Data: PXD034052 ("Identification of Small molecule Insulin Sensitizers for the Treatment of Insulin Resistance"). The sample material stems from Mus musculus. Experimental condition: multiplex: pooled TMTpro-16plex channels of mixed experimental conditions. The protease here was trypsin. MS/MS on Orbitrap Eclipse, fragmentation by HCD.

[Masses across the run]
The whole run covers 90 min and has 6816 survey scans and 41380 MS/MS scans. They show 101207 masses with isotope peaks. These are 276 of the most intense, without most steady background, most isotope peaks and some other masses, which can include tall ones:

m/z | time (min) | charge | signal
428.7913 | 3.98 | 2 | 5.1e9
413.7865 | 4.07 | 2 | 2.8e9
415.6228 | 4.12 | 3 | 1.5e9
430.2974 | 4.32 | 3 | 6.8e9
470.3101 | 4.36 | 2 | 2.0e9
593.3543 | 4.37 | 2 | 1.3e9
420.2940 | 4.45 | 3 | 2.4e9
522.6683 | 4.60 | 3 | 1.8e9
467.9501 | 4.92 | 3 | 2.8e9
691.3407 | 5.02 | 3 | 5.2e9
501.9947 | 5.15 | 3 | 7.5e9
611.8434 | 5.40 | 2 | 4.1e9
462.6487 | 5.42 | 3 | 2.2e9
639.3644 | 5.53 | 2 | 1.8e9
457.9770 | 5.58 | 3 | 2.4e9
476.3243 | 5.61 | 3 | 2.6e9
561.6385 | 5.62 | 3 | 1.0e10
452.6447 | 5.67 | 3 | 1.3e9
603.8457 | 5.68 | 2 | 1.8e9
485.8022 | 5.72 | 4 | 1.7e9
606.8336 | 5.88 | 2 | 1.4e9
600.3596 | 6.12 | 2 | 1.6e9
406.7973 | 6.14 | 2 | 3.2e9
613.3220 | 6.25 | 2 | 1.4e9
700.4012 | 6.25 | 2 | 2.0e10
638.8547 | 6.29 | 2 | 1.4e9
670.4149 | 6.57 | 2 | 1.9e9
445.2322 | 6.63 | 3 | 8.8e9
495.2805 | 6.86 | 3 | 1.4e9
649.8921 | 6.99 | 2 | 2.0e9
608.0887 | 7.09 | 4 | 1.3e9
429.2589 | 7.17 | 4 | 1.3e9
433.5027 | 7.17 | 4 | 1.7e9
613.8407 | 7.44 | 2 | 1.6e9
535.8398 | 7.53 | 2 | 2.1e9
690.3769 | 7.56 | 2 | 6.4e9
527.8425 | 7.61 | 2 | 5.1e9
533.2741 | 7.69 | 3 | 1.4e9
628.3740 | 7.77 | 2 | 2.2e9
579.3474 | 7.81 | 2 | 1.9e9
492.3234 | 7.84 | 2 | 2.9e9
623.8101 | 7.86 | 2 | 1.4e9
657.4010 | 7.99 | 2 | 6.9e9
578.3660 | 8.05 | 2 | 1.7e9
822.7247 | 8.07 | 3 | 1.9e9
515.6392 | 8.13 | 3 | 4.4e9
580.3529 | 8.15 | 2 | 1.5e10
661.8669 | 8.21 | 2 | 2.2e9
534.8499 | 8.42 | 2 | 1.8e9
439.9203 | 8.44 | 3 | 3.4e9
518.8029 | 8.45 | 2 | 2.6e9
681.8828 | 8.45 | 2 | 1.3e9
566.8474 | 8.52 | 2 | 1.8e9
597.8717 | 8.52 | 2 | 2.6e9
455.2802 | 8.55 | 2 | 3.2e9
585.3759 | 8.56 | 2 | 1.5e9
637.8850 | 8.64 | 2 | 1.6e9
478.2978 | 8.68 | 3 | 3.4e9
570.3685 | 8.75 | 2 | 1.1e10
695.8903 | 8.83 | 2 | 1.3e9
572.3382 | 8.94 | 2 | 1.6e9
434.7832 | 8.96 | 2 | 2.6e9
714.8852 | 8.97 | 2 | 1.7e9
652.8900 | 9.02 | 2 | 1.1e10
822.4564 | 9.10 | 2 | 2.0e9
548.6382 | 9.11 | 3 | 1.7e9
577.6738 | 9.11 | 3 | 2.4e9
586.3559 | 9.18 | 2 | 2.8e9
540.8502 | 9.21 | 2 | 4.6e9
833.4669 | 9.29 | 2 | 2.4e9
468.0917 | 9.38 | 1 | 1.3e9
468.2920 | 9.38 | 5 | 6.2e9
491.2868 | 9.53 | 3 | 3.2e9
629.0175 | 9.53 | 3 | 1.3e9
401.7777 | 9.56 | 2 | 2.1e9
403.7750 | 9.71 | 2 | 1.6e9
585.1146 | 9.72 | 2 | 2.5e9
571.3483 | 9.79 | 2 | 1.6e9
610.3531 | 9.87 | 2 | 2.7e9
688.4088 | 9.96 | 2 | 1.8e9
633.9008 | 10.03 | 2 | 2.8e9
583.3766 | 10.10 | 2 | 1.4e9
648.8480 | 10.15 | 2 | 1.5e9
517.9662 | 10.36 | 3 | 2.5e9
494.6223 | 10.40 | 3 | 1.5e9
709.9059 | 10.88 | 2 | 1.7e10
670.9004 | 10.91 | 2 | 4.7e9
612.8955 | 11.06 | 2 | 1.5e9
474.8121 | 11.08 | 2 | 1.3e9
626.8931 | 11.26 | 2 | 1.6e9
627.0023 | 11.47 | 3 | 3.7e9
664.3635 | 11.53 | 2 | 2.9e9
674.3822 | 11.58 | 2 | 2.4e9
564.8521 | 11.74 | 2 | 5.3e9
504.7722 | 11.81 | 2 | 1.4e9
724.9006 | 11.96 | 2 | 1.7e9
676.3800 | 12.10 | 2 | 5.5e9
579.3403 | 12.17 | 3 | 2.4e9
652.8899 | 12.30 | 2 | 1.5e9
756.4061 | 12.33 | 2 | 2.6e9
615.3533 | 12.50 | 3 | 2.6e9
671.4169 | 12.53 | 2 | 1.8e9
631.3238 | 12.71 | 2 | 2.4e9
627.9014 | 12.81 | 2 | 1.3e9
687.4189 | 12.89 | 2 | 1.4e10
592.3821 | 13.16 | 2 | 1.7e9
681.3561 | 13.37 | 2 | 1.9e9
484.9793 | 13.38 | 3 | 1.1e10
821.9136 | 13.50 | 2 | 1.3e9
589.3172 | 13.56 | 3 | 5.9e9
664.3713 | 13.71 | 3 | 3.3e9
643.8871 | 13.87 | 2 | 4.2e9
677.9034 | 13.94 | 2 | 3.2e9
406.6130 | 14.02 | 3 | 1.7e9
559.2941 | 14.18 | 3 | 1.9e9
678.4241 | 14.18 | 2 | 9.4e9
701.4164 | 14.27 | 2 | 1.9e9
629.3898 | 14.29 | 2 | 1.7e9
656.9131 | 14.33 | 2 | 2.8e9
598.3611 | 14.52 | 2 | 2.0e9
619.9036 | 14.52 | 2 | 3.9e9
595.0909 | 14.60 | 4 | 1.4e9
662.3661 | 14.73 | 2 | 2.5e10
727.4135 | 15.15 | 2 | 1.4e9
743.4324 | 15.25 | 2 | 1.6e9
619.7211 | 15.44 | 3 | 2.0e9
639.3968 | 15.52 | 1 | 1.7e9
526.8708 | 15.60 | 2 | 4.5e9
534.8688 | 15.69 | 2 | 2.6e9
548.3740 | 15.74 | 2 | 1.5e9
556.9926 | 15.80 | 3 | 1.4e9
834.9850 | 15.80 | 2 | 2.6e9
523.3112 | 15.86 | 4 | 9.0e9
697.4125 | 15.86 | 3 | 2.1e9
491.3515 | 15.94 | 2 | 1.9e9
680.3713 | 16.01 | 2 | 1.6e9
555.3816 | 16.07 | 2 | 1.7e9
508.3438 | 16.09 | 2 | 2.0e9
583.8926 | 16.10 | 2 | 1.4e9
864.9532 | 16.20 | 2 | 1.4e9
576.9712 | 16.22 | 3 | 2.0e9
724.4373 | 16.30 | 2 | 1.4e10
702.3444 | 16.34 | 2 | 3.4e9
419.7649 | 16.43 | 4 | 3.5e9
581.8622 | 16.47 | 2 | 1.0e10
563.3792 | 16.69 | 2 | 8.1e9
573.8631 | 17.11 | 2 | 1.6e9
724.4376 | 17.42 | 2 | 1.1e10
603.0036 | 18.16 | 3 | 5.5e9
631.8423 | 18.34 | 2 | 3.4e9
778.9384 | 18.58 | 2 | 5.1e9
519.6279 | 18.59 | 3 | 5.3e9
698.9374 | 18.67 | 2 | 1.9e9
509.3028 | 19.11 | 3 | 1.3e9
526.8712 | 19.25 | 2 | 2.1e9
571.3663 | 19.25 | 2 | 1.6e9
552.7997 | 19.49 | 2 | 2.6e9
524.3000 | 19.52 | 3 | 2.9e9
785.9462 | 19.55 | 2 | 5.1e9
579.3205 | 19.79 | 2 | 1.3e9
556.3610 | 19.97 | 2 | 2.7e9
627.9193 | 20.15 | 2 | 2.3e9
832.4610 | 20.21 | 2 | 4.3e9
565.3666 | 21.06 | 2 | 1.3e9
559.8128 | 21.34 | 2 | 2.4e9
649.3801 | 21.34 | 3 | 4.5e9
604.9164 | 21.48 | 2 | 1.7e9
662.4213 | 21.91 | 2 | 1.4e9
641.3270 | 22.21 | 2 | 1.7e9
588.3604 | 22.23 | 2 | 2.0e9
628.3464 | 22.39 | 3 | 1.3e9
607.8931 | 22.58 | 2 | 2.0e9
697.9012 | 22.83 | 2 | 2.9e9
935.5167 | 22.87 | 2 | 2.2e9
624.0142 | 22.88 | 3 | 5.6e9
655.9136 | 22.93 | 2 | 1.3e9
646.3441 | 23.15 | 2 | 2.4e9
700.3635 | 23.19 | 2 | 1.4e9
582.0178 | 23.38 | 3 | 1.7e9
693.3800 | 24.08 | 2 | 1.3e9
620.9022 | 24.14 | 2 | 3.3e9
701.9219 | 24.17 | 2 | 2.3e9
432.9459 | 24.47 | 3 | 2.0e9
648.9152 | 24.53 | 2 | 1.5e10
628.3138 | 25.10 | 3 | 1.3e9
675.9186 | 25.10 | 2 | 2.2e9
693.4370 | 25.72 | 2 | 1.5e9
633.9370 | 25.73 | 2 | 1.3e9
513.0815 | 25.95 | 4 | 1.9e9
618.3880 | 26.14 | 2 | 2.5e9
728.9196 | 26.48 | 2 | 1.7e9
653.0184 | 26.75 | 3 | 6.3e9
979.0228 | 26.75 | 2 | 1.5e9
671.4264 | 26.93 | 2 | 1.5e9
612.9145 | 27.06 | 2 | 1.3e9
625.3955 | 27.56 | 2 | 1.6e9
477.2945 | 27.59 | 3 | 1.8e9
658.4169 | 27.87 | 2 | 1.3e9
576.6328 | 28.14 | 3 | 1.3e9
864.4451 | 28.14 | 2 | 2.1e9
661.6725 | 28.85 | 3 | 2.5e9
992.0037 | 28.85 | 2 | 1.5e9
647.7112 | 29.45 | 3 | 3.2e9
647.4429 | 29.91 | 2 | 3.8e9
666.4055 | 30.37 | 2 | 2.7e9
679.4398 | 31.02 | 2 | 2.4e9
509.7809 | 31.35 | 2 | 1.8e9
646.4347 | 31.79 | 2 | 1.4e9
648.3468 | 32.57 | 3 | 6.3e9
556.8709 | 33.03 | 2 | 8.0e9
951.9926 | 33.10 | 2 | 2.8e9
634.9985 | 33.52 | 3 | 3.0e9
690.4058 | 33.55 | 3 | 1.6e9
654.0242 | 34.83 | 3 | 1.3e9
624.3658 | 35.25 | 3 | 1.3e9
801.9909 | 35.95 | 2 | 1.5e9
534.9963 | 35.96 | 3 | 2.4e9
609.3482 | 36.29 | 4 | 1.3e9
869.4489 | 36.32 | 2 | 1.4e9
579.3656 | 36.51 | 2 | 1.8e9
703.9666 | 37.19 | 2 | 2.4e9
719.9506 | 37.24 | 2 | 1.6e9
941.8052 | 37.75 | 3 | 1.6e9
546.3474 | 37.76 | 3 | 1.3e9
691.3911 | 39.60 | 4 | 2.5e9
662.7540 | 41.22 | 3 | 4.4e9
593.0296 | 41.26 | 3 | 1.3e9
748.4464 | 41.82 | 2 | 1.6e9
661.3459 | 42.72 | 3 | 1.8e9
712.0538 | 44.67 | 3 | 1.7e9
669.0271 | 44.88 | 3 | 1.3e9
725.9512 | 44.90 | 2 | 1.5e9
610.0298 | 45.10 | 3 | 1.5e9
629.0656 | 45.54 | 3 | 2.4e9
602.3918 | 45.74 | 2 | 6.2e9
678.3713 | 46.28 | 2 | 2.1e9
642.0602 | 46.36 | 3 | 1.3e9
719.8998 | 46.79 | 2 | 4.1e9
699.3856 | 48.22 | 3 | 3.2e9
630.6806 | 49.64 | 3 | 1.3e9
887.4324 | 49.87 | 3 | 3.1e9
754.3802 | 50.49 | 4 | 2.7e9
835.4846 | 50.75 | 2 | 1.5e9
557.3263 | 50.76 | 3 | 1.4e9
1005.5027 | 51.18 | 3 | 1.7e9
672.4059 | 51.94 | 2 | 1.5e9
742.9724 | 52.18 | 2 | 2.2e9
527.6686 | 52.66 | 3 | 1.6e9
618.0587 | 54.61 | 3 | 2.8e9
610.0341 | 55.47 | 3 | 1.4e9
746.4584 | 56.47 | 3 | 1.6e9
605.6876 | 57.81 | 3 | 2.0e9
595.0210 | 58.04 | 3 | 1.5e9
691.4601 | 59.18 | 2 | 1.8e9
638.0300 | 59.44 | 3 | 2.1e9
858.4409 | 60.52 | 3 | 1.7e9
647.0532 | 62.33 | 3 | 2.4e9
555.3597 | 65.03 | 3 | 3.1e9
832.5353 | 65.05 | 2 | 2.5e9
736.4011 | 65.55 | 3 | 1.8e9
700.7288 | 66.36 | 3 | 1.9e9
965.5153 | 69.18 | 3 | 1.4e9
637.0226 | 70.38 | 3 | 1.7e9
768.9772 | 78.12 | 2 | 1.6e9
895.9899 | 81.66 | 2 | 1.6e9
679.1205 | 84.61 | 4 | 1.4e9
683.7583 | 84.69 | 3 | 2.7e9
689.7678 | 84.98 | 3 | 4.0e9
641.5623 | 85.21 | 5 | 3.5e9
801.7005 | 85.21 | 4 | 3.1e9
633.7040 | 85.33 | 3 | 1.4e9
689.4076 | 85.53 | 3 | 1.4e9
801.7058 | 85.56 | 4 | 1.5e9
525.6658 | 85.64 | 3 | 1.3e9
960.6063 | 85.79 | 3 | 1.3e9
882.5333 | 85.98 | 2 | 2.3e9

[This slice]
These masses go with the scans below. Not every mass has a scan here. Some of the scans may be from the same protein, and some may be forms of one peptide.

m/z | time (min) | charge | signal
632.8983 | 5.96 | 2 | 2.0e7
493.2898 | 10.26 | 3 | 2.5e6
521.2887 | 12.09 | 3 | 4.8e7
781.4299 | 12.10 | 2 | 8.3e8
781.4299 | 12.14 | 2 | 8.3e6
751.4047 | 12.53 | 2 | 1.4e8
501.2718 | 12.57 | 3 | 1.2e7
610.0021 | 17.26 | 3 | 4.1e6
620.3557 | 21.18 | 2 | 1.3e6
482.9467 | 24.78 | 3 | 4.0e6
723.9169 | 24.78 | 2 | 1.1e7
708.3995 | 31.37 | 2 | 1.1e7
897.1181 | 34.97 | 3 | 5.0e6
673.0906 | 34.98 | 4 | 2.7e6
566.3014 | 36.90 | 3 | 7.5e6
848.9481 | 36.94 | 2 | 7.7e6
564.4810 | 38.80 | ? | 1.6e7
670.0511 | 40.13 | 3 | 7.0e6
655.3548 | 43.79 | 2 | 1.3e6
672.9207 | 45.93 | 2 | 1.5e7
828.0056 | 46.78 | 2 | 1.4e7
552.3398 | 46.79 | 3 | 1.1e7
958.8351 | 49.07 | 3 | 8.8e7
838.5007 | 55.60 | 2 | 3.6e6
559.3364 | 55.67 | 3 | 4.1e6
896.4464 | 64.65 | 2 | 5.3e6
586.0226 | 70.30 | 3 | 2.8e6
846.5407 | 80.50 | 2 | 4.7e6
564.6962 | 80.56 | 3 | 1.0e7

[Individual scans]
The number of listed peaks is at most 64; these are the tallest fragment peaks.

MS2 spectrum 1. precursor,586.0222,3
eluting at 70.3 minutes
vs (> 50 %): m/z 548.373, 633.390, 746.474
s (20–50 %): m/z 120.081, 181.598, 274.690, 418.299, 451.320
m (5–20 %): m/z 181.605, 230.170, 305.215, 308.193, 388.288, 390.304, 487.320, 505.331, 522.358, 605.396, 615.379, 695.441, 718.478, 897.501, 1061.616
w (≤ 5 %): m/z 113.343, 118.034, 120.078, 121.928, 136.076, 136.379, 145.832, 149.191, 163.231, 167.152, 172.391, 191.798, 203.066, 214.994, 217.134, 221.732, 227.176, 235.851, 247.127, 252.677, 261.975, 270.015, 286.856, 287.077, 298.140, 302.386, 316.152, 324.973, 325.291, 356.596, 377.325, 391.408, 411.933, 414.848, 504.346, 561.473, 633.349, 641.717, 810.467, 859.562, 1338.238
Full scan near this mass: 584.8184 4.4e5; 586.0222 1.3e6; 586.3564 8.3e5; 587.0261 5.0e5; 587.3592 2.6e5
Matches:
#1 [TMTpro]-LSQILSDFPK[TMTpro] (prob. 99%)
From: GTP-binding protein 4 (Gtpbp4, Q99ME9)
Ions assigned: 120.081 (immonium F) | 203.066 (int(SD)) | 227.176 (int(IL)) | 274.690 (y2++) | 298.140 (int(LSD-H2O)) | 305.215 (whole tag) | 316.152 (int(LSD)) | 390.304 (a1) | 418.299 (b1) | 451.320 (y1) | 487.320 (b2-H2O) | 505.331 (b2) | 548.373 (y2) | 605.396 (a3) | 615.379 (b3-H2O) | 633.390 (b3) | 695.441 (y3) | 718.478 (a4) | 746.474 (b4) | 810.467 (y4) | 859.562 (b5) | 897.501 (y5) | 1061.616 (b7)

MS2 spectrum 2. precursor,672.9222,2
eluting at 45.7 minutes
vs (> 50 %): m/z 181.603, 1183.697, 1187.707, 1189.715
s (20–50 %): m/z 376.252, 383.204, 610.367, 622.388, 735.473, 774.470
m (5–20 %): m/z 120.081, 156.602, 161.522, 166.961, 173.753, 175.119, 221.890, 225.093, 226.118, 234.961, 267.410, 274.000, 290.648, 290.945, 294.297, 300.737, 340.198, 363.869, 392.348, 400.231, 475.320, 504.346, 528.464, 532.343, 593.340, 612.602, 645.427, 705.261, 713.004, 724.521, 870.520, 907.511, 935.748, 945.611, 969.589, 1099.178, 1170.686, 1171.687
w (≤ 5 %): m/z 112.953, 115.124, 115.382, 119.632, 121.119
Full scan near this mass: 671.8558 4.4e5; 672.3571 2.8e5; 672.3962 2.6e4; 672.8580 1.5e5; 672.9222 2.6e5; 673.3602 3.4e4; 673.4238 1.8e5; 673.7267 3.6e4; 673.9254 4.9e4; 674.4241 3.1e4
Matches:
#1 [TMTpro]-AVFLPLPQR (prob. 99%)
From: Secretion-regulating guanine nucleotide exchange factor (Sergef, Q80YD6)
Ions assigned: 120.081 (immonium F) | 175.119 (y1) | 376.252 (b1) | 383.204 (y3-NH3) | 400.231 (y3) | 475.320 (b2) | 593.340 (y5-NH3) | 610.367 (y5) | 622.388 (b3) | 735.473 (b4) | 870.520 (y7) | 945.611 (b6) | 969.589 (y8)

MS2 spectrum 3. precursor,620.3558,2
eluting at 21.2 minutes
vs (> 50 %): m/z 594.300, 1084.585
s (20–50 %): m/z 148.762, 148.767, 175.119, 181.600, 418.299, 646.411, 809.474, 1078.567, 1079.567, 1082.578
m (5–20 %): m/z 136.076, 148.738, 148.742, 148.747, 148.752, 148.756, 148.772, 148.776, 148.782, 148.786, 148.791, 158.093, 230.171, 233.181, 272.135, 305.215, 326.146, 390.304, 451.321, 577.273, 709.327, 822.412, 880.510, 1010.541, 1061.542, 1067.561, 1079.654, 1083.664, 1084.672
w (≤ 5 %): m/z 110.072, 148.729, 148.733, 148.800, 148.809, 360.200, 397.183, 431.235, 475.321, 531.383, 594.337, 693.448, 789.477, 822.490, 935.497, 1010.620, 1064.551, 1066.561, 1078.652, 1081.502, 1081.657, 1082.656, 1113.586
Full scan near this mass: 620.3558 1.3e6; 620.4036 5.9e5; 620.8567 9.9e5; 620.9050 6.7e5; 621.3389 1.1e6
Matches:
#1 [TMTpro]-LLDYAANR (prob. 99%)
From: Plexin-A1 (Plxna1, P70206)
Ions assigned: 136.076 (immonium Y) | 158.093 (y1-NH3) | 175.119 (y1) | 272.135 (y2-NH3) | 305.215 (whole tag) | 360.200 (y3) | 390.304 (a1) | 418.299 (b1) | 431.235 (y4) | 531.383 (b2) | 577.273 (y5-NH3) | 594.300 (y5) | 646.411 (b3) | 709.327 (y6) | 809.474 (b4) | 822.412 (y7) | 880.510 (b5)

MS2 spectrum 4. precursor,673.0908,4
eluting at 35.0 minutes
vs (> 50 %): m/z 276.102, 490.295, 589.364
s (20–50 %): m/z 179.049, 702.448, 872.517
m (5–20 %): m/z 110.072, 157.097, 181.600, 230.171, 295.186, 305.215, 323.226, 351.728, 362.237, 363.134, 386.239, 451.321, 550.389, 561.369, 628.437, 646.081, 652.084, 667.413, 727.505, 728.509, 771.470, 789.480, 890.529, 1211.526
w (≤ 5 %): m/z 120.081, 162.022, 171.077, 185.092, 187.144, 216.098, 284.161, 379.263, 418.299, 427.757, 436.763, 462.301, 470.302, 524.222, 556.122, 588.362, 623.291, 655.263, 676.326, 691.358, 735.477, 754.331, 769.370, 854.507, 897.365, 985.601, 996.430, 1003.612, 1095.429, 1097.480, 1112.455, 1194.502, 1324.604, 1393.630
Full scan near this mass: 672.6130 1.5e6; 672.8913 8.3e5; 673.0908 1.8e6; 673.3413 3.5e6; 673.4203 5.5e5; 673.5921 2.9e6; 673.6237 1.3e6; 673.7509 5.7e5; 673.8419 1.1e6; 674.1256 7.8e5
Matches:
#1 [TMTpro]-GQVLSTINTNQMNNSHAVISPC[Carbamidomethyl] (prob. 90%)
From: Transducin beta-like protein 2 (Tbl2, Q9R099)
Ions assigned: 110.072 (immonium H) | 157.097 (int(SP-CO)) | 179.049 (y1) | 185.092 (int(SP)) | 216.098 (int(NT)) | 276.102 (y2) | 305.215 (whole tag) | 362.237 (b1) | 363.134 (y3) | 462.301 (a2) | 490.295 (b2) | 561.369 (a3) | 589.364 (b3) | 702.448 (b4) | 771.470 (b5-H2O) | 789.480 (b5) | 872.517 (b6-H2O) | 890.529 (b6) | 985.601 (b7-H2O) | 1003.612 (b7) | 1211.526 (y11-H2O)

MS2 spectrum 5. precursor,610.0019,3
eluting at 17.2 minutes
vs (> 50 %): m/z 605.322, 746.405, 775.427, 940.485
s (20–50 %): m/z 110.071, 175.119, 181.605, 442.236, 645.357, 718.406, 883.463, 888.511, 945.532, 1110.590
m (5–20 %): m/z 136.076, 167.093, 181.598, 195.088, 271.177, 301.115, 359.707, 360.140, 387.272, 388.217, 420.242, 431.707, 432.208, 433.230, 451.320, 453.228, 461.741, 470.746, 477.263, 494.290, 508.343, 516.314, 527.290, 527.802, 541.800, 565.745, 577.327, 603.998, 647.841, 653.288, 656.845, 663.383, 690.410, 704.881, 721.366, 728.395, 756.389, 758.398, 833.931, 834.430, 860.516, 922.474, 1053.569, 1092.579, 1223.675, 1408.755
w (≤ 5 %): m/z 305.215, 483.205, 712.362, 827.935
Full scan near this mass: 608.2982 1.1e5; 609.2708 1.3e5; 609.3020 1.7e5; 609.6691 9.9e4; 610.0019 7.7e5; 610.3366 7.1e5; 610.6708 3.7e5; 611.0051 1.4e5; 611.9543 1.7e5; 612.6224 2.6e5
Matches:
#1 [TMTpro]-DGQLGLGHTEEVLR (prob. 99%)
From: Secretion-regulating guanine nucleotide exchange factor (Sergef, Q80YD6)
Ions assigned: 110.071 (immonium H) | 167.093 (int(GH-CO)) | 175.119 (y1) | 195.088 (int(GH)) | 271.177 (y2-NH3) | 305.215 (whole tag) | 360.140 (int(TEE)) | 387.272 (y3) | 420.242 (b1) | 433.230 (y7-H2O++) | 442.236 (y7++) | 461.741 (y8-H2O++) | 470.746 (y8++) | 477.263 (b2) | 516.314 (y4) | 527.290 (y9++) | 541.800 (b8++) | 577.327 (a3) | 603.998 (precursor-H2O+++) | 605.322 (b3) | 645.357 (y5) | 647.841 (b10-H2O++) | 656.845 (b10++) | 690.410 (a4) | 704.881 (y13++) | 712.362 (b11-H2O++) | 718.406 (b4) | 721.366 (b11++) | 728.395 (y6-H2O) | 746.405 (y6) | 758.398 (b5-NH3) | 775.427 (b5) | 860.516 (a6) | 883.463 (y7) | 888.511 (b6) | 922.474 (y8-H2O) | 940.485 (y8) | 945.532 (b7) | 1053.569 (y9) | 1092.579 (y10-H2O) | 1110.590 (y10) | 1223.675 (y11) | 1408.755 (y13)

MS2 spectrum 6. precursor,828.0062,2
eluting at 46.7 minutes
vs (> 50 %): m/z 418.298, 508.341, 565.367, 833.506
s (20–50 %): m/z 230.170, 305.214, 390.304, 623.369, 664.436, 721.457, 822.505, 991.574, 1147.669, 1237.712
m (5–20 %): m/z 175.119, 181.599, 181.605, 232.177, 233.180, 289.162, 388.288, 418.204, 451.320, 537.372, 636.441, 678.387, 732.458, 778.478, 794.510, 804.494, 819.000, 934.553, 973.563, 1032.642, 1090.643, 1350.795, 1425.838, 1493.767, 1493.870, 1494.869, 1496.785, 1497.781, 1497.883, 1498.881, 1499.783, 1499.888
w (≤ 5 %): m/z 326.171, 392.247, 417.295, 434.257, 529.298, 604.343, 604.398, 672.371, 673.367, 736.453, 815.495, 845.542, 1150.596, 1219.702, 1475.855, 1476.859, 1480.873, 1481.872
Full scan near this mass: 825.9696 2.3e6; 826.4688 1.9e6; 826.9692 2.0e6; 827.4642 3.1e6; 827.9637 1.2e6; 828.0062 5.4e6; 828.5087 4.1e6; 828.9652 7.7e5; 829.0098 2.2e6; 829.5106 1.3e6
Matches:
#1 [TMTpro]-LFVGTPIDGK[TMTpro] (prob. 99%)
From: Plexin-A1 (Plxna1, P70206)
Ions assigned: 305.214 (whole tag) | 326.171 (int(PID)) | 390.304 (a1) | 418.298 (b1) | 451.320 (y1) | 508.341 (y2) | 537.372 (a2) | 565.367 (b2) | 623.369 (y3) | 636.441 (a3) | 664.436 (b3) | 721.457 (b4) | 736.453 (y4) | 794.510 (a5) | 804.494 (b5-H2O) | 815.495 (y5-H2O) | 819.000 (precursor-H2O++) | 822.505 (b5) | 833.506 (y5) | 934.553 (y6) | 973.563 (y7-H2O) | 991.574 (y7) | 1032.642 (b7) | 1090.643 (y8) | 1147.669 (b8) | 1219.702 (y9-H2O) | 1237.712 (y9)

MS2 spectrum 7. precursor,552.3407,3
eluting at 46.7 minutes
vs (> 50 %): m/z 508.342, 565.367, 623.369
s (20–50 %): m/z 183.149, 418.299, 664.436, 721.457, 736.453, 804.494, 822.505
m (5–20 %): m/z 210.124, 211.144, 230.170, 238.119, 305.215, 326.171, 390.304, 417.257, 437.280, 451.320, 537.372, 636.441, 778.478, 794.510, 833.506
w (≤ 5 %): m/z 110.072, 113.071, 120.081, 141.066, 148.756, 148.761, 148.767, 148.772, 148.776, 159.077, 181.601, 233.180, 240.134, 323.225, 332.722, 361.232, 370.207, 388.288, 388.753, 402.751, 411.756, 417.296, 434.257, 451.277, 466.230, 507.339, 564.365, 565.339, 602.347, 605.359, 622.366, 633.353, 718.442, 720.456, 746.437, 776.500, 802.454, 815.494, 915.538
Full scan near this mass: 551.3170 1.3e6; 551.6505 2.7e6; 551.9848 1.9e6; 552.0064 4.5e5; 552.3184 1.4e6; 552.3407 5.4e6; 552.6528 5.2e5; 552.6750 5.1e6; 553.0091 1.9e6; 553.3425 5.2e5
The same neutral mass as scan 6, at another charge and at about the same time. Shared peaks include that scan's b3, b4, b5, y1, y2, y3, y4 and y5.
Matches:
#1 [TMTpro]-LFVGTPIDGK[TMTpro] (prob. 99%)
From: Plexin-A1 (Plxna1, P70206)
Ions assigned: 120.081 (immonium F) | 141.066 (int(GT-H2O)) | 159.077 (int(GT)) | 183.149 (int(PI-CO)) | 211.144 (int(PI)) | 305.215 (whole tag) | 326.171 (int(PID)) | 390.304 (a1) | 417.257 (y5++) | 418.299 (b1) | 451.320 (y1) | 508.342 (y2) | 537.372 (a2) | 565.367 (b2) | 605.359 (y3-H2O) | 623.369 (y3) | 636.441 (a3) | 664.436 (b3) | 718.442 (y4-H2O) | 721.457 (b4) | 736.453 (y4) | 794.510 (a5) | 804.494 (b5-H2O) | 815.494 (y5-H2O) | 822.505 (b5) | 833.506 (y5)

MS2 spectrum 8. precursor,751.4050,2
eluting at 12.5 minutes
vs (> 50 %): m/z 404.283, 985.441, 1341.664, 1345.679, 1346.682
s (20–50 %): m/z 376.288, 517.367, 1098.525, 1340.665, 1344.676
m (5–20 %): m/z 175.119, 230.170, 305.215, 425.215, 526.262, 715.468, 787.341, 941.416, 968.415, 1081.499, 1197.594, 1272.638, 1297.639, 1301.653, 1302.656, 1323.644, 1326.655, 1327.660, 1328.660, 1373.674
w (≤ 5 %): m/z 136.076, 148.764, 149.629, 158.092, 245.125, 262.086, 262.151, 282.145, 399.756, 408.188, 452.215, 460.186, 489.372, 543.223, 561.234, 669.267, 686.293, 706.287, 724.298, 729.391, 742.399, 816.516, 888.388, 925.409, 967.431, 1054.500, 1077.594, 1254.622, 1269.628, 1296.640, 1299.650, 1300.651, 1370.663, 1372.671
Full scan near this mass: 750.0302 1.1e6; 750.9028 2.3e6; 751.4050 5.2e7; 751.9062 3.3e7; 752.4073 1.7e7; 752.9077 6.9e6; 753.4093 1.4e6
Matches:
#1 [TMTpro]-VIPTTC[Carbamidomethyl]TYSR (prob. 99%)
From: WD repeat-containing protein 70 (Wdr70, Q3TWF6)
Ions assigned: 136.076 (immonium Y) | 158.092 (y1-NH3) | 175.119 (y1) | 245.125 (y2-NH3) | 262.151 (y2) | 305.215 (whole tag) | 376.288 (a1) | 404.283 (b1) | 408.188 (y3-NH3) | 425.215 (y3) | 460.186 (int(PTTC[Carbamidomethyl])) | 489.372 (a2) | 517.367 (b2) | 526.262 (y4) | 561.234 (int(PTTC[Carbamidomethyl]T)) | 669.267 (y5-NH3) | 686.293 (y5) | 715.468 (b4) | 724.298 (int(PTTC[Carbamidomethyl]TY)) | 742.399 (precursor-H2O++) | 787.341 (y6) | 816.516 (b5) | 888.388 (y7) | 967.431 (y8-H2O) | 968.415 (y8-NH3) | 985.441 (y8) | 1077.594 (b7) | 1081.499 (y9-NH3) | 1098.525 (y9)

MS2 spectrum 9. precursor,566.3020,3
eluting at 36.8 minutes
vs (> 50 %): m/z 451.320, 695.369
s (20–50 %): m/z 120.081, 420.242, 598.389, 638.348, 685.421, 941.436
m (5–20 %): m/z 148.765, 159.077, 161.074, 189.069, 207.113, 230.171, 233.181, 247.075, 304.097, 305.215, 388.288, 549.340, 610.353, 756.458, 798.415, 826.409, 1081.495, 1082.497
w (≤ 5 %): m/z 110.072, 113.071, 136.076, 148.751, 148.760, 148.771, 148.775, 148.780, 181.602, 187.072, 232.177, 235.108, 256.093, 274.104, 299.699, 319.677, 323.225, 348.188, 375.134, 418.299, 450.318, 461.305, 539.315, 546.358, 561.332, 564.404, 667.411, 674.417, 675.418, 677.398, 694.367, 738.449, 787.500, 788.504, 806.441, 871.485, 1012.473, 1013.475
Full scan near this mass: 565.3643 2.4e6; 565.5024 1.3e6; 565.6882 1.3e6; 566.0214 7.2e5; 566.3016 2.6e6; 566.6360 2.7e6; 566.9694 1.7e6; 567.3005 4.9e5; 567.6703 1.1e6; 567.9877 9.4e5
Matches:
#1 [TMTpro]-DFAGMDASFK[TMTpro] (prob. 99%)
From: WD repeat-containing protein 70 (Wdr70, Q3TWF6)
Ions assigned: 120.081 (immonium F) | 159.077 (int(AS)) | 161.074 (int(GM-CO)) | 187.072 (int(DA)) | 189.069 (int(GM)) | 207.113 (int(SF-CO)) | 235.108 (int(SF)) | 247.075 (int(MD)) | 256.093 (int(DAS-H2O)) | 274.104 (int(DAS)) | 299.699 (y2++) | 304.097 (int(GMD)) | 305.215 (whole tag) | 375.134 (int(AGMD)) | 420.242 (b1) | 451.320 (y1) | 539.315 (a2) | 598.389 (y2) | 610.353 (a3) | 638.348 (b3) | 667.411 (y3-H2O) | 685.421 (y3) | 695.369 (b4) | 738.449 (y4-H2O) | 756.458 (y4) | 798.415 (a5) | 826.409 (b5) | 871.485 (y5) | 941.436 (b6) | 1012.473 (b7) | 1013.475 (b7 isotope) | 1081.495 (b8-H2O) | 1082.497 (b8-H2O isotope)

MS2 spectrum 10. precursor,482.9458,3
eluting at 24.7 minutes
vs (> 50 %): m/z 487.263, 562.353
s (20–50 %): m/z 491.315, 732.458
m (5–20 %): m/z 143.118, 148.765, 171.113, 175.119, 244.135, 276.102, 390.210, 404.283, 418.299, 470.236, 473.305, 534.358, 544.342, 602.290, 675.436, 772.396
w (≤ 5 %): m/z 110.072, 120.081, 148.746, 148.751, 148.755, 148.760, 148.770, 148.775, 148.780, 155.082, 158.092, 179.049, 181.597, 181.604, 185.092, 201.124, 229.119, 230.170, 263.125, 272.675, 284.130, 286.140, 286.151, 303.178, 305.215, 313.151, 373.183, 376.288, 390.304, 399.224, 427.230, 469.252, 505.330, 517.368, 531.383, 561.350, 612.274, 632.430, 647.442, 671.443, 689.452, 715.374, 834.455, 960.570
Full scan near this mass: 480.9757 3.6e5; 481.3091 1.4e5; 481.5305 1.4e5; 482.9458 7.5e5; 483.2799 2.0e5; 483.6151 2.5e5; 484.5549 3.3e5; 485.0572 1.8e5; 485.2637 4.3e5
Matches:
#1 [TMTpro]-VSALGLDPSGAR (prob. 99%)
From: WD repeat-containing protein 70 (Wdr70, Q3TWF6)
Ions assigned: 143.118 (int(LG-CO)) | 158.092 (y1-NH3) | 171.113 (int(LG)) | 175.119 (y1) | 185.092 (int(PS)) | 201.124 (int(LD-CO)) | 229.119 (int(LD)) | 244.135 (y5++) | 286.140 (int(GLD)) | 286.151 (y3-NH3) | 303.178 (y3) | 305.215 (whole tag) | 313.151 (int(PSGA)) | 373.183 (y4-NH3) | 376.288 (a1) | 390.210 (y4) | 399.224 (int(LGLD)) | 404.283 (b1) | 469.252 (y5-H2O) | 470.236 (y5-NH3) | 473.305 (b2-H2O) | 487.263 (y5) | 491.315 (b2) | 534.358 (a3) | 544.342 (b3-H2O) | 562.353 (b3) | 602.290 (y6) | 647.442 (a4) | 675.436 (b4) | 715.374 (y7) | 732.458 (b5) | 772.396 (y8) | 960.570 (b7)

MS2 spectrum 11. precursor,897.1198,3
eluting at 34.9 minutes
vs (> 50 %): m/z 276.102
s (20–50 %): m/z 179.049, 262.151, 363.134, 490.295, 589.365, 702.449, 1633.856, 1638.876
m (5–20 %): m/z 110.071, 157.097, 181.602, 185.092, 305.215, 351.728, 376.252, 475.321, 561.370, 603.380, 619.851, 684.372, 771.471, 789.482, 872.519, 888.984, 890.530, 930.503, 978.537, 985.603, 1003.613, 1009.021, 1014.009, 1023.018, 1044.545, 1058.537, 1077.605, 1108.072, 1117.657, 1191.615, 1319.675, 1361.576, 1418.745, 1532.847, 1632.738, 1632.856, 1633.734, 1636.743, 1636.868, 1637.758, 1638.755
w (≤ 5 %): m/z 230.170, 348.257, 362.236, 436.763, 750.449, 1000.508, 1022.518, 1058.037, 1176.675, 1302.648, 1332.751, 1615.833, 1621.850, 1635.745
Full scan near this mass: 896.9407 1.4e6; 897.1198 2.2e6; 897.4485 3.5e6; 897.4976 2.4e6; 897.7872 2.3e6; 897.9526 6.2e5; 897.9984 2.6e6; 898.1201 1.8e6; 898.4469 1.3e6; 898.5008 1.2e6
Same neutral mass as scan 4, in a different charge state and at about the same time. Shared peaks include that scan's b3, b4, b5, b6, b7, y1, y2 and y3.
Matches:
#1 [TMTpro]-GQVLSTINTNQMNNSHAVISPC[Carbamidomethyl] (prob. 99%)
From: Transducin beta-like protein 2 (Tbl2, Q9R099)
Ions assigned: 110.071 (immonium H) | 157.097 (int(SP-CO)) | 179.049 (y1) | 185.092 (int(SP)) | 276.102 (y2) | 305.215 (whole tag) | 362.236 (b1) | 363.134 (y3) | 490.295 (b2) | 561.370 (a3) | 589.365 (b3) | 702.449 (b4) | 771.471 (b5-H2O) | 789.482 (b5) | 872.519 (b6-H2O) | 890.530 (b6) | 985.603 (b7-H2O) | 1003.613 (b7) | 1014.009 (b16-NH3++) | 1022.518 (b16++) | 1023.018 (b16++ isotope) | 1058.037 (b17++) | 1058.537 (b17++ isotope) | 1117.657 (b8) | 1332.751 (b10)

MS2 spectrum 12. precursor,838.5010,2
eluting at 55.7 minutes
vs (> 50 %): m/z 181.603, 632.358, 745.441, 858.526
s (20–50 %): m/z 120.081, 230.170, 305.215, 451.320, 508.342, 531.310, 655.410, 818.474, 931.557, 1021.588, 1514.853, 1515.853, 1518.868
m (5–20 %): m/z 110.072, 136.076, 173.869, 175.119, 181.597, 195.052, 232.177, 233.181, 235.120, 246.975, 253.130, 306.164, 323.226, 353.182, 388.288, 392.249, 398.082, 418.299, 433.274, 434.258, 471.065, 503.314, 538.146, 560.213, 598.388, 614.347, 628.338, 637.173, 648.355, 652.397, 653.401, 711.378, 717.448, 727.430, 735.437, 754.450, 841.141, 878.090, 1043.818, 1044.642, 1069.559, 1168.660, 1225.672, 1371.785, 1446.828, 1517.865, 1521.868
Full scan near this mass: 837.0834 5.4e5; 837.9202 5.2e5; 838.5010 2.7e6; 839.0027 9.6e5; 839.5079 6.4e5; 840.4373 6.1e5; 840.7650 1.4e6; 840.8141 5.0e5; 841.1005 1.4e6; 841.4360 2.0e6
Matches:
#1 [TMTpro]-PETILYFGK[TMTpro] (prob. 99%)
From: Adenosine deaminase (Ada, P03958)
Ions assigned: 120.081 (immonium F) | 136.076 (immonium Y) | 305.215 (whole tag) | 451.320 (y1) | 503.314 (a2) | 508.342 (y2) | 531.310 (b2) | 614.347 (b3-H2O) | 632.358 (b3) | 655.410 (y3) | 717.448 (a4) | 727.430 (b4-H2O) | 745.441 (b4) | 818.474 (y4) | 858.526 (b5) | 931.557 (y5) | 1021.588 (b6) | 1044.642 (y6) | 1168.660 (b7) | 1225.672 (b8)

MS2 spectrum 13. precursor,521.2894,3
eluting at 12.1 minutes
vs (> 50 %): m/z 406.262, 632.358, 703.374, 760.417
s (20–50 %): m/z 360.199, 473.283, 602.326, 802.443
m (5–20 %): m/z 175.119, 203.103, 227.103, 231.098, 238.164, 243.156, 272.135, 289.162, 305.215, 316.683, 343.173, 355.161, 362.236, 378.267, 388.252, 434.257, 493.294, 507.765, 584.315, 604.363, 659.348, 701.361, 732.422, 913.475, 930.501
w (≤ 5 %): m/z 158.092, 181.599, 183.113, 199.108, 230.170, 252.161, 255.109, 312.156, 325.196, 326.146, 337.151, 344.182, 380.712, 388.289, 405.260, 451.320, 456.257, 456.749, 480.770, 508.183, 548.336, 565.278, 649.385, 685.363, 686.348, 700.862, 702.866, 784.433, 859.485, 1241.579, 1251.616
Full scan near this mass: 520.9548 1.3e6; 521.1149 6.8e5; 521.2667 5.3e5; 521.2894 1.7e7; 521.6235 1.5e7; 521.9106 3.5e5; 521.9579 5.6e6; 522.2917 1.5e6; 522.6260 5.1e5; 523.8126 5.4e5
Matches:
#1 [TMTpro]-TPEQVTEIANR (prob. 99%)
From: Mitochondrial import inner membrane translocase subunit TIM50 (Timm50, Q9D880)
Ions assigned: 158.092 (y1-NH3) | 175.119 (y1) | 199.108 (int(PE-CO)) | 203.103 (int(TE-CO)) | 227.103 (int(PE)) | 231.098 (int(TE)) | 272.135 (y2-NH3) | 289.162 (y2) | 305.215 (whole tag) | 337.151 (int(PEQ-H2O)) | 343.173 (y3-NH3) | 344.182 (int(TEI)) | 355.161 (int(PEQ)) | 360.199 (y3) | 378.267 (a1) | 406.262 (b1) | 456.257 (y4-NH3) | 456.749 (y8-H2O++) | 473.283 (y4) | 584.315 (y5-H2O) | 602.326 (y5) | 604.363 (a3) | 632.358 (b3) | 685.363 (y6-H2O) | 686.348 (y6-NH3) | 703.374 (y6) | 732.422 (a4) | 760.417 (b4) | 784.433 (y7-H2O) | 802.443 (y7) | 859.485 (b5) | 913.475 (y8-NH3) | 930.501 (y8)

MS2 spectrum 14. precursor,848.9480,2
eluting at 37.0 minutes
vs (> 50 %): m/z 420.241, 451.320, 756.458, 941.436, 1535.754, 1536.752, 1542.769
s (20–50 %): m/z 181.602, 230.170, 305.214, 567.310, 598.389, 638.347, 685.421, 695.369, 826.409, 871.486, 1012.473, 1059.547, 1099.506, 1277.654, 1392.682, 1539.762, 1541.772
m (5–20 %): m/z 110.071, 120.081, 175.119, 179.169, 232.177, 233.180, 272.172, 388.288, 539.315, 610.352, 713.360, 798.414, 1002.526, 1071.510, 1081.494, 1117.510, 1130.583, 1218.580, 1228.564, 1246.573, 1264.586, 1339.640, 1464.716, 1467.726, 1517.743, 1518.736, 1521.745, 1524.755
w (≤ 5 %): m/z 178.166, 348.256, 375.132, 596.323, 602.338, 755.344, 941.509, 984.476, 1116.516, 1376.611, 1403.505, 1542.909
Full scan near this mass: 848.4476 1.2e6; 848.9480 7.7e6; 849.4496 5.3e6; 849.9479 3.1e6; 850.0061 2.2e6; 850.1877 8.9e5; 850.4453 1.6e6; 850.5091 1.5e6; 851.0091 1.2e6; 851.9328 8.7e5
Same neutral mass as scan 9, in a different charge state and at about the same time. The peaks in common include that scan's b5, b6, b7, y1, y2, y3, y4 and y5.
Matches:
#1 [TMTpro]-DFAGMDASFK[TMTpro] (prob. 99%)
From: WD repeat-containing protein 70 (Wdr70, Q3TWF6)
Ions assigned: 120.081 (immonium F) | 305.214 (whole tag) | 375.132 (int(AGMD)) | 420.241 (b1) | 451.320 (y1) | 539.315 (a2) | 567.310 (b2) | 598.389 (y2) | 610.352 (a3) | 638.347 (b3) | 685.421 (y3) | 695.369 (b4) | 756.458 (y4) | 798.414 (a5) | 826.409 (b5) | 871.486 (y5) | 941.436 (b6) | 984.476 (a7) | 1002.526 (y6) | 1012.473 (b7) | 1059.547 (y7) | 1071.510 (a8) | 1081.494 (b8-H2O) | 1099.506 (b8) | 1130.583 (y8) | 1218.580 (a9) | 1228.564 (b9-H2O) | 1246.573 (b9) | 1277.654 (y9)

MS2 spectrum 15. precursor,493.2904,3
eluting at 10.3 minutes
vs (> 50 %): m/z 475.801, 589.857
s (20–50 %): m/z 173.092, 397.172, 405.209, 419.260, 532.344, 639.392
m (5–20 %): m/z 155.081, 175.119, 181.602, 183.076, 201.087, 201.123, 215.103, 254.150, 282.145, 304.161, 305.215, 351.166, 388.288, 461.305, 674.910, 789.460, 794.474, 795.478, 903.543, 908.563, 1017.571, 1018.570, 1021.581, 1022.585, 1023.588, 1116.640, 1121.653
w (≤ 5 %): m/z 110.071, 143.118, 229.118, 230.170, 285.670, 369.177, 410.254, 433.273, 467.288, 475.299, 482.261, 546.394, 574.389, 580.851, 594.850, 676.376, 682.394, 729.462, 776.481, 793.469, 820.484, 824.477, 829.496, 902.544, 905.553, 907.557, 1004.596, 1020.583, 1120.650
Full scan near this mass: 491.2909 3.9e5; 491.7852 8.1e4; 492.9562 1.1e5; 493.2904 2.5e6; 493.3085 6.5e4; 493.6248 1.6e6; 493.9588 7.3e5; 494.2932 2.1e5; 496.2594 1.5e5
Matches:
#1 EAVDILK[TMTpro]TER (prob. 99%)
From: Adenosine deaminase (Ada, P03958)
Ions assigned: 173.092 (a2) | 175.119 (y1) | 183.076 (b2-H2O) | 201.087 (b2) | 201.123 (int(DI-CO)) | 215.103 (int(VD)) | 229.118 (int(DI)) | 282.145 (b3-H2O) | 304.161 (y2) | 305.215 (whole tag) | 397.172 (b4-H2O) | 405.209 (y3) | 410.254 (y4-H2O++) | 419.260 (y4++) | 467.288 (y5-NH3++) | 475.801 (y5++) | 532.344 (y6++) | 546.394 (int(LK[TMTpro])) | 580.851 (y7-H2O++) | 589.857 (y7++) | 639.392 (y8++) | 674.910 (y9++) | 776.481 (int(LK[TMTpro]TE)) | 820.484 (y4-NH3)

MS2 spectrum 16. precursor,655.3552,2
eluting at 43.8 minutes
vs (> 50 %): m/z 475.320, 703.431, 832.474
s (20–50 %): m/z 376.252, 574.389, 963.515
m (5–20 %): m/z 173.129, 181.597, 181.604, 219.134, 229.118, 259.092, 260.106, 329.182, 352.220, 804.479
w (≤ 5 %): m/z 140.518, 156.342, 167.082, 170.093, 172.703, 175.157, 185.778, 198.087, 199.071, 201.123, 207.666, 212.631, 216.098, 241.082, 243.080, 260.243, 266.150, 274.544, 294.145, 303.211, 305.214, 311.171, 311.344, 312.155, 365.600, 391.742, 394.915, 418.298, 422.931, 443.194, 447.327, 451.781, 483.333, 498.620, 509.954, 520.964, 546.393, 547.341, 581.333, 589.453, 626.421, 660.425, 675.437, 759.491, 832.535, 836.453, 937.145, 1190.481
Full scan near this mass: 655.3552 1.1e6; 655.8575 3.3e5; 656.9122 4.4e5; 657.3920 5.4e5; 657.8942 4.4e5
Matches:
#1 [TMTpro]-AVVEEMQSL (prob. 99%)
From: Transducin beta-like protein 2 (Tbl2, Q9R099)
Ions assigned: 198.087 (int(QS-H2O)) | 201.123 (y2-H2O) | 216.098 (int(QS)) | 219.134 (y2) | 229.118 (int(VE)) | 241.082 (int(EE-H2O)) | 259.092 (int(EE)) | 260.106 (int(MQ)) | 305.214 (whole tag) | 329.182 (y3-H2O) | 376.252 (b1) | 447.327 (a2) | 475.320 (b2) | 546.393 (a3) | 574.389 (b3) | 675.437 (a4) | 703.431 (b4) | 804.479 (a5) | 832.474 (b5) | 963.515 (b6)

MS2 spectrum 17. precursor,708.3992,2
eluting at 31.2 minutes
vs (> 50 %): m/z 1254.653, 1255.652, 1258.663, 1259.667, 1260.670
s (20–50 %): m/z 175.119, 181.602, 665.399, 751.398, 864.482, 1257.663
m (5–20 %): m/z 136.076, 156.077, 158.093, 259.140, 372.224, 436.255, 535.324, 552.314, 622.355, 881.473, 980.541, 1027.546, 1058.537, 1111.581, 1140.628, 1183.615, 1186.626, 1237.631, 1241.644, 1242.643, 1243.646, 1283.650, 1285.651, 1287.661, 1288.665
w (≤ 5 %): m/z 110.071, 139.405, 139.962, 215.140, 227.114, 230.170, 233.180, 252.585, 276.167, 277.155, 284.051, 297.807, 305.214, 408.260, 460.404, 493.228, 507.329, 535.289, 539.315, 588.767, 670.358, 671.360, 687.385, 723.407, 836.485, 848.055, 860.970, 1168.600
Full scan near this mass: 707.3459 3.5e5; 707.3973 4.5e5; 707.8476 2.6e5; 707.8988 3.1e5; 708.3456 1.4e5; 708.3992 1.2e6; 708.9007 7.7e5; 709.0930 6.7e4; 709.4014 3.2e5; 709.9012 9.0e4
Matches:
#1 [TMTpro]-MVSEIYLTR (prob. 99%)
From: Plexin-A1 (Plxna1, P70206) (or a close relative)
Ions assigned: 136.076 (immonium Y) | 158.093 (y1-NH3) | 175.119 (y1) | 259.140 (y2-NH3) | 276.167 (y2) | 305.214 (whole tag) | 372.224 (y3-NH3) | 408.260 (a1) | 436.255 (b1) | 493.228 (int(SEIY)) | 507.329 (a2) | 535.289 (y4-NH3) | 535.324 (b2) | 552.314 (y4) | 622.355 (b3) | 665.399 (y5) | 723.407 (a4) | 751.398 (b4) | 836.485 (a5) | 864.482 (b5) | 881.473 (y7) | 980.541 (y8) | 1027.546 (b6) | 1140.628 (b7)

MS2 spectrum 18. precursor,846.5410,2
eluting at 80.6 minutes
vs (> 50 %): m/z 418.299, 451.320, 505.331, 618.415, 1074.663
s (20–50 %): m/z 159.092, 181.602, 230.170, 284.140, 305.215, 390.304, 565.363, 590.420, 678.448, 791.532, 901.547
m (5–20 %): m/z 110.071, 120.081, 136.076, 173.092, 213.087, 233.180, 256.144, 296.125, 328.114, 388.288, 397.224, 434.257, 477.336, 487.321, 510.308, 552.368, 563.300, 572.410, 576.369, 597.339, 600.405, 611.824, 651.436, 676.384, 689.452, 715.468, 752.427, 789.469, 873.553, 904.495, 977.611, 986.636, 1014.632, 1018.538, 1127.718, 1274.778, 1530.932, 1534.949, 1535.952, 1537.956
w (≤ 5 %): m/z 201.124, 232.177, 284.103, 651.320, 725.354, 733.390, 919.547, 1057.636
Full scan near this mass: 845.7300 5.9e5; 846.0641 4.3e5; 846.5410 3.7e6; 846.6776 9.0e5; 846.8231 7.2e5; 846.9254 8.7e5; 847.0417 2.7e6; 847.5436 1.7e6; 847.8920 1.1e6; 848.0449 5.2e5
Matches:
#1 [TMTpro]-LSLPWLLNK[TMTpro] (prob. 99%)
From: Plexin-A1 (Plxna1, P70206)
Ions assigned: 159.092 (immonium W) | 201.124 (int(SL)) | 256.144 (int(PW-CO)) | 284.140 (int(PW)) | 305.215 (whole tag) | 390.304 (a1) | 397.224 (int(LPW)) | 418.299 (b1) | 451.320 (y1) | 477.336 (a2) | 487.321 (b2-H2O) | 505.331 (b2) | 510.308 (int(LPWL)) | 565.363 (y2) | 590.420 (a3) | 600.405 (b3-H2O) | 618.415 (b3) | 678.448 (y3) | 715.468 (b4) | 791.532 (y4) | 873.553 (a5) | 901.547 (b5) | 977.611 (y5) | 986.636 (a6) | 1014.632 (b6) | 1057.636 (y6-NH3) | 1074.663 (y6) | 1127.718 (b7) | 1274.778 (y8)

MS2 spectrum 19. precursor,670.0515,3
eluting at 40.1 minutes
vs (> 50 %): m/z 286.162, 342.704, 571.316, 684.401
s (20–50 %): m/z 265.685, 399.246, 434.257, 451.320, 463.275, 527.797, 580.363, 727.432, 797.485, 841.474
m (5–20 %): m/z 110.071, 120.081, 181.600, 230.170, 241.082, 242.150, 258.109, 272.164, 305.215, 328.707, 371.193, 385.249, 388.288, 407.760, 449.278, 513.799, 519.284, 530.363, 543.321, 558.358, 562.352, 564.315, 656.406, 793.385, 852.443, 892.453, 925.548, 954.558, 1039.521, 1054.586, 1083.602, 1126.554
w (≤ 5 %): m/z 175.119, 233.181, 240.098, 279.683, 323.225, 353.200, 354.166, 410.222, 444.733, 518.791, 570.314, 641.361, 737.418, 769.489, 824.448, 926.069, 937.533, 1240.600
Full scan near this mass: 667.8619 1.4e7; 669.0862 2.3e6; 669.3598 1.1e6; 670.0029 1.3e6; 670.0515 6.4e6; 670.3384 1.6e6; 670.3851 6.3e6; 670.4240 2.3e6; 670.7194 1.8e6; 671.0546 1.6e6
Matches:
#1 [TMTpro]-EHLIQELNFEK[TMTpro] (prob. 99%)
From: RB1-inducible coiled-coil protein 1 (Rb1cc1, Q9ESK9)
Ions assigned: 110.071 (immonium H) | 120.081 (immonium F) | 240.098 (int(QE-H2O)) | 242.150 (int(IQ)) | 258.109 (int(QE)) | 286.162 (b2++) | 305.215 (whole tag) | 342.704 (b3++) | 371.193 (int(IQE)) | 399.246 (b4++) | 434.257 (b1) | 451.320 (y1) | 463.275 (b5++) | 518.791 (b6-H2O++) | 519.284 (b6-NH3++) | 527.797 (b6++) | 543.321 (a2) | 562.352 (y2-H2O) | 571.316 (b2) | 580.363 (y2) | 641.361 (b8++) | 656.406 (a3) | 684.401 (b3) | 727.432 (y3) | 769.489 (a4) | 797.485 (b4) | 824.448 (y4-NH3) | 841.474 (y4) | 925.548 (b5) | 937.533 (y5-NH3) | 954.558 (y5) | 1054.586 (b6) | 1083.602 (y6)

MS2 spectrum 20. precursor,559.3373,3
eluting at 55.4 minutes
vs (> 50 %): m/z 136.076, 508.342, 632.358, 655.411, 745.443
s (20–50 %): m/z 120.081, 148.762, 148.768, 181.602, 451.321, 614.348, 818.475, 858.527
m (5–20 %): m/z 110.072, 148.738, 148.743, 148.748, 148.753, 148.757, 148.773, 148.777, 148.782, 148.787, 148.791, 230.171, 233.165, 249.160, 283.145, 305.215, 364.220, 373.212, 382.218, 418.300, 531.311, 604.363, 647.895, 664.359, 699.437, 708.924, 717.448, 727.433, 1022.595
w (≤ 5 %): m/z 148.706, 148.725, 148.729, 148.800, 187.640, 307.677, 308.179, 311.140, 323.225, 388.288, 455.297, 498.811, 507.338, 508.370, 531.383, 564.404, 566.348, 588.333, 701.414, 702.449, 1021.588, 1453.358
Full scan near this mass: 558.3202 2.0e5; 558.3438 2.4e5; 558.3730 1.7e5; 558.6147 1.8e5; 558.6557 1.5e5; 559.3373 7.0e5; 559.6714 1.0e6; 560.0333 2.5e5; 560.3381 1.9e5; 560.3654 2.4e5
Same neutral mass as scan 12, in a different charge state and at about the same time. Shared peaks include that scan's b3, b4, b5, b6, y1, y2, y3 and y4.
Matches:
#1 [TMTpro]-PETILYFGK[TMTpro] (prob. 99%)
From: Adenosine deaminase (Ada, P03958)
Ions assigned: 120.081 (immonium F) | 136.076 (immonium Y) | 283.145 (int(YF-CO)) | 305.215 (whole tag) | 311.140 (int(YF)) | 451.321 (y1) | 508.342 (y2) | 531.311 (b2) | 604.363 (a3) | 614.348 (b3-H2O) | 632.358 (b3) | 655.411 (y3) | 717.448 (a4) | 727.433 (b4-H2O) | 745.443 (b4) | 818.475 (y4) | 858.527 (b5) | 1021.588 (b6) | 1022.595 (b6 isotope)

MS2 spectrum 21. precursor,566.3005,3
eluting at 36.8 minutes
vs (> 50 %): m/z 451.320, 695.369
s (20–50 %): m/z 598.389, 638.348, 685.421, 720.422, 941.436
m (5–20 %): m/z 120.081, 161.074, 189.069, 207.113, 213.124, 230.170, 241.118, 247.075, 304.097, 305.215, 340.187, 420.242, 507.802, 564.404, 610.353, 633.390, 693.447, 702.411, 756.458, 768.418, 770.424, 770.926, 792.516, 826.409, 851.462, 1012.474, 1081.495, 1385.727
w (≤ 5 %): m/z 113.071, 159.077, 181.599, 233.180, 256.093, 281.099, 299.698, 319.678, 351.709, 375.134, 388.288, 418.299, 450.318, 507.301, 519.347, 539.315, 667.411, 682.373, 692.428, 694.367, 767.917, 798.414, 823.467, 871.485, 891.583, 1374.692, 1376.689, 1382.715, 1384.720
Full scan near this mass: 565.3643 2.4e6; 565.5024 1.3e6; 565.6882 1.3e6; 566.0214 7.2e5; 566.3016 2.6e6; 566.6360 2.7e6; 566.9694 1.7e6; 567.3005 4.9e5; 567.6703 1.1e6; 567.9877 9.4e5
The same neutral mass as scan 14, at another charge and at about the same time. Recurring here: that scan's b5, b6, b7, y1, y2, y3, y4 and y5.
Matches:
#1 [TMTpro]-DFAGMDASFK[TMTpro] (prob. 99%)
From: WD repeat-containing protein 70 (Wdr70, Q3TWF6)
Ions assigned: 120.081 (immonium F) | 159.077 (int(AS)) | 161.074 (int(GM-CO)) | 189.069 (int(GM)) | 247.075 (int(MD)) | 299.698 (y2++) | 304.097 (int(GMD)) | 305.215 (whole tag) | 375.134 (int(AGMD)) | 420.242 (b1) | 451.320 (y1) | 539.315 (a2) | 598.389 (y2) | 610.353 (a3) | 638.348 (b3) | 667.411 (y3-H2O) | 685.421 (y3) | 695.369 (b4) | 756.458 (y4) | 798.414 (a5) | 826.409 (b5) | 871.485 (y5) | 941.436 (b6) | 1012.474 (b7) | 1081.495 (b8-H2O)

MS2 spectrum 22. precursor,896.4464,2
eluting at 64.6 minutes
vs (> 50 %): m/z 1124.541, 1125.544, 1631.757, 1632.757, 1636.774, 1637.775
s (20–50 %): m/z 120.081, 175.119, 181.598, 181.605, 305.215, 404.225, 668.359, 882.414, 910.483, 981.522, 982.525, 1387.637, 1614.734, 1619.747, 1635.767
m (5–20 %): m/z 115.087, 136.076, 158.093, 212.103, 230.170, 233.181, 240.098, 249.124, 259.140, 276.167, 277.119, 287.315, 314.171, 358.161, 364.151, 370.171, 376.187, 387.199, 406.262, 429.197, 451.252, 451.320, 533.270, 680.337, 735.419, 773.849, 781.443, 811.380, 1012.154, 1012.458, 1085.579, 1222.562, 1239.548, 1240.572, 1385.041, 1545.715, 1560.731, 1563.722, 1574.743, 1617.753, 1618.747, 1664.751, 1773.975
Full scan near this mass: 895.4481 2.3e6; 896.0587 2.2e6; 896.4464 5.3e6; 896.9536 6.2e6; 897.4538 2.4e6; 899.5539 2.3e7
Matches:
#1 [TMTpro]-TFDLEAMFEQTR (prob. 99%)
From: WD repeat-containing protein 70 (Wdr70, Q3TWF6)
Ions assigned: 120.081 (immonium F) | 158.093 (y1-NH3) | 175.119 (y1) | 259.140 (y2-NH3) | 276.167 (y2) | 305.215 (whole tag) | 314.171 (int(LEA)) | 358.161 (int(DLE)) | 376.187 (int(FDL)) | 387.199 (y3-NH3) | 404.225 (y3) | 406.262 (b1) | 429.197 (int(DLEA)) | 533.270 (y4) | 668.359 (b3) | 680.337 (y5) | 781.443 (b4) | 811.380 (y6) | 882.414 (y7) | 910.483 (b5) | 981.522 (b6) | 982.525 (b6 isotope) | 1124.541 (y9)

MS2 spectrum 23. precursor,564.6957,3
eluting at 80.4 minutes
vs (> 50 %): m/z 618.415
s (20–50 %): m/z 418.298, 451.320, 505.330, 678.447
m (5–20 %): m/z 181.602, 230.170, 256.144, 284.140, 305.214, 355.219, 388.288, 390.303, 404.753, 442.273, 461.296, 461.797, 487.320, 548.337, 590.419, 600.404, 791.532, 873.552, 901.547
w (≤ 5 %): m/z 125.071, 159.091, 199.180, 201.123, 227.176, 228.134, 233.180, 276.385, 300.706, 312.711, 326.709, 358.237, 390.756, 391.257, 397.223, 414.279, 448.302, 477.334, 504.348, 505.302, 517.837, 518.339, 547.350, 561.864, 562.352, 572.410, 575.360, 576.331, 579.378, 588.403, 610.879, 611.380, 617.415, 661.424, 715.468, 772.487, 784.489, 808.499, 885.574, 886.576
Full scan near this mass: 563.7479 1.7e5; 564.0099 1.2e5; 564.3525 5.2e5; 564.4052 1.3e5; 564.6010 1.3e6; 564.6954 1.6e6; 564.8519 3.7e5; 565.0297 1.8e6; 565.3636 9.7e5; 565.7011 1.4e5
The same neutral mass as scan 18, in a different charge state and at about the same time. Recurring here: scan 18's b1, b2, b3, b4, b5, y1, y3 and y4.
Matches:
#1 [TMTpro]-LSLPWLLNK[TMTpro] (prob. 99%)
From: Plexin-A1 (Plxna1, P70206)
Ions assigned: 159.091 (immonium W) | 199.180 (int(LL-CO)) | 201.123 (int(SL)) | 227.176 (int(LL)) | 228.134 (int(LN)) | 256.144 (int(PW-CO)) | 284.140 (int(PW)) | 305.214 (whole tag) | 390.303 (a1) | 397.223 (int(LPW)) | 418.298 (b1) | 451.320 (y1) | 477.334 (a2) | 487.320 (b2-H2O) | 505.330 (b2) | 547.350 (y2-H2O) | 548.337 (y2-NH3) | 590.419 (a3) | 600.404 (b3-H2O) | 618.415 (b3) | 661.424 (y3-NH3) | 678.447 (y3) | 715.468 (b4) | 791.532 (y4) | 873.552 (a5) | 901.547 (b5)

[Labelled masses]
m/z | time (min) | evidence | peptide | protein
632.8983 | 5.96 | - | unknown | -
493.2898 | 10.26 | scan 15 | EAVDILK[TMTpro]TER | Ada
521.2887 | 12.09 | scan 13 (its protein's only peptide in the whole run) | [TMTpro]-TPEQVTEIANR | Timm50 (rests on one peptide)
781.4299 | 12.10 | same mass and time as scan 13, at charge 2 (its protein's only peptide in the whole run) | [TMTpro]-TPEQVTEIANR | Timm50 (rests on one peptide)
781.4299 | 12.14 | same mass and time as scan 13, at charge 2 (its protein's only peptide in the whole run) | [TMTpro]-TPEQVTEIANR | Timm50 (rests on one peptide)
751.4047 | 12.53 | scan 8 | [TMTpro]-VIPTTC[Carbamidomethyl]TYSR | Wdr70
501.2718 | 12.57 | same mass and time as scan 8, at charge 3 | [TMTpro]-VIPTTC[Carbamidomethyl]TYSR | Wdr70
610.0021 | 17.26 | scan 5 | [TMTpro]-DGQLGLGHTEEVLR | Sergef
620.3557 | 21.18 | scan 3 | [TMTpro]-LLDYAANR | Plxna1
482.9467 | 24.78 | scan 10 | [TMTpro]-VSALGLDPSGAR | Wdr70
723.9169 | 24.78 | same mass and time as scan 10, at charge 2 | [TMTpro]-VSALGLDPSGAR | Wdr70
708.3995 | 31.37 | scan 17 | [TMTpro]-MVSEIYLTR | Plxna1 (or a close relative)
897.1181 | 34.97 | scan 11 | [TMTpro]-GQVLSTINTNQMNNSHAVISPC[Carbamidomethyl] | Tbl2
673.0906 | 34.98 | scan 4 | [TMTpro]-GQVLSTINTNQMNNSHAVISPC[Carbamidomethyl] | Tbl2
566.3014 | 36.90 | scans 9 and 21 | [TMTpro]-DFAGMDASFK[TMTpro] | Wdr70
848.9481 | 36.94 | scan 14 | [TMTpro]-DFAGMDASFK[TMTpro] | Wdr70
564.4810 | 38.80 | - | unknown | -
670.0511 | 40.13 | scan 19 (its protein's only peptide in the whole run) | [TMTpro]-EHLIQELNFEK[TMTpro] | Rb1cc1 (rests on one peptide)
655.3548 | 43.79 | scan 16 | [TMTpro]-AVVEEMQSL | Tbl2
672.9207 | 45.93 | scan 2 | [TMTpro]-AVFLPLPQR | Sergef
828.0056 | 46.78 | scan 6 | [TMTpro]-LFVGTPIDGK[TMTpro] | Plxna1
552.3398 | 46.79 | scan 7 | [TMTpro]-LFVGTPIDGK[TMTpro] | Plxna1
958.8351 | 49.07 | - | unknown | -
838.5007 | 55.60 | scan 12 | [TMTpro]-PETILYFGK[TMTpro] | Ada
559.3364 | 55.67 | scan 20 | [TMTpro]-PETILYFGK[TMTpro] | Ada
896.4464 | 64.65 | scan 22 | [TMTpro]-TFDLEAMFEQTR | Wdr70
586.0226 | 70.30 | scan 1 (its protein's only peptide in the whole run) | [TMTpro]-LSQILSDFPK[TMTpro] | Gtpbp4 (rests on one peptide)
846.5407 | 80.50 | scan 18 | [TMTpro]-LSLPWLLNK[TMTpro] | Plxna1
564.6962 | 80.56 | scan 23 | [TMTpro]-LSLPWLLNK[TMTpro] | Plxna1

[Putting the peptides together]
- Scans 2 and 5: 2 peptides of Secretion-regulating guanine nucleotide exchange factor (Sergef, Q80YD6). These scans cover residues 78-91 and 248-256 of its 464 residues.
- Scans 3, 6, 7, 17, 18 and 23: 4 peptides of Plexin-A1 (Plxna1, P70206). These scans cover residues 117-124, 183-192, 381-389 and 1672-1680 of its 1894 residues. 1 of the peptides could also come from a close relative.
- Scans 4, 11 and 16: 2 peptides of Transducin beta-like protein 2 (Tbl2, Q9R099). These scans cover residues 215-236 and 402-410 of its 442 residues.
- Scans 8, 9, 10, 14, 21 and 22: 4 peptides of WD repeat-containing protein 70 (Wdr70, Q3TWF6). These scans cover residues 36-47, 188-199, 213-222 and 336-345 of its 657 residues.
- Scans 12, 15 and 20: 2 peptides of Adenosine deaminase (Ada, P03958). These scans cover residues 24-32 and 226-235 of its 352 residues.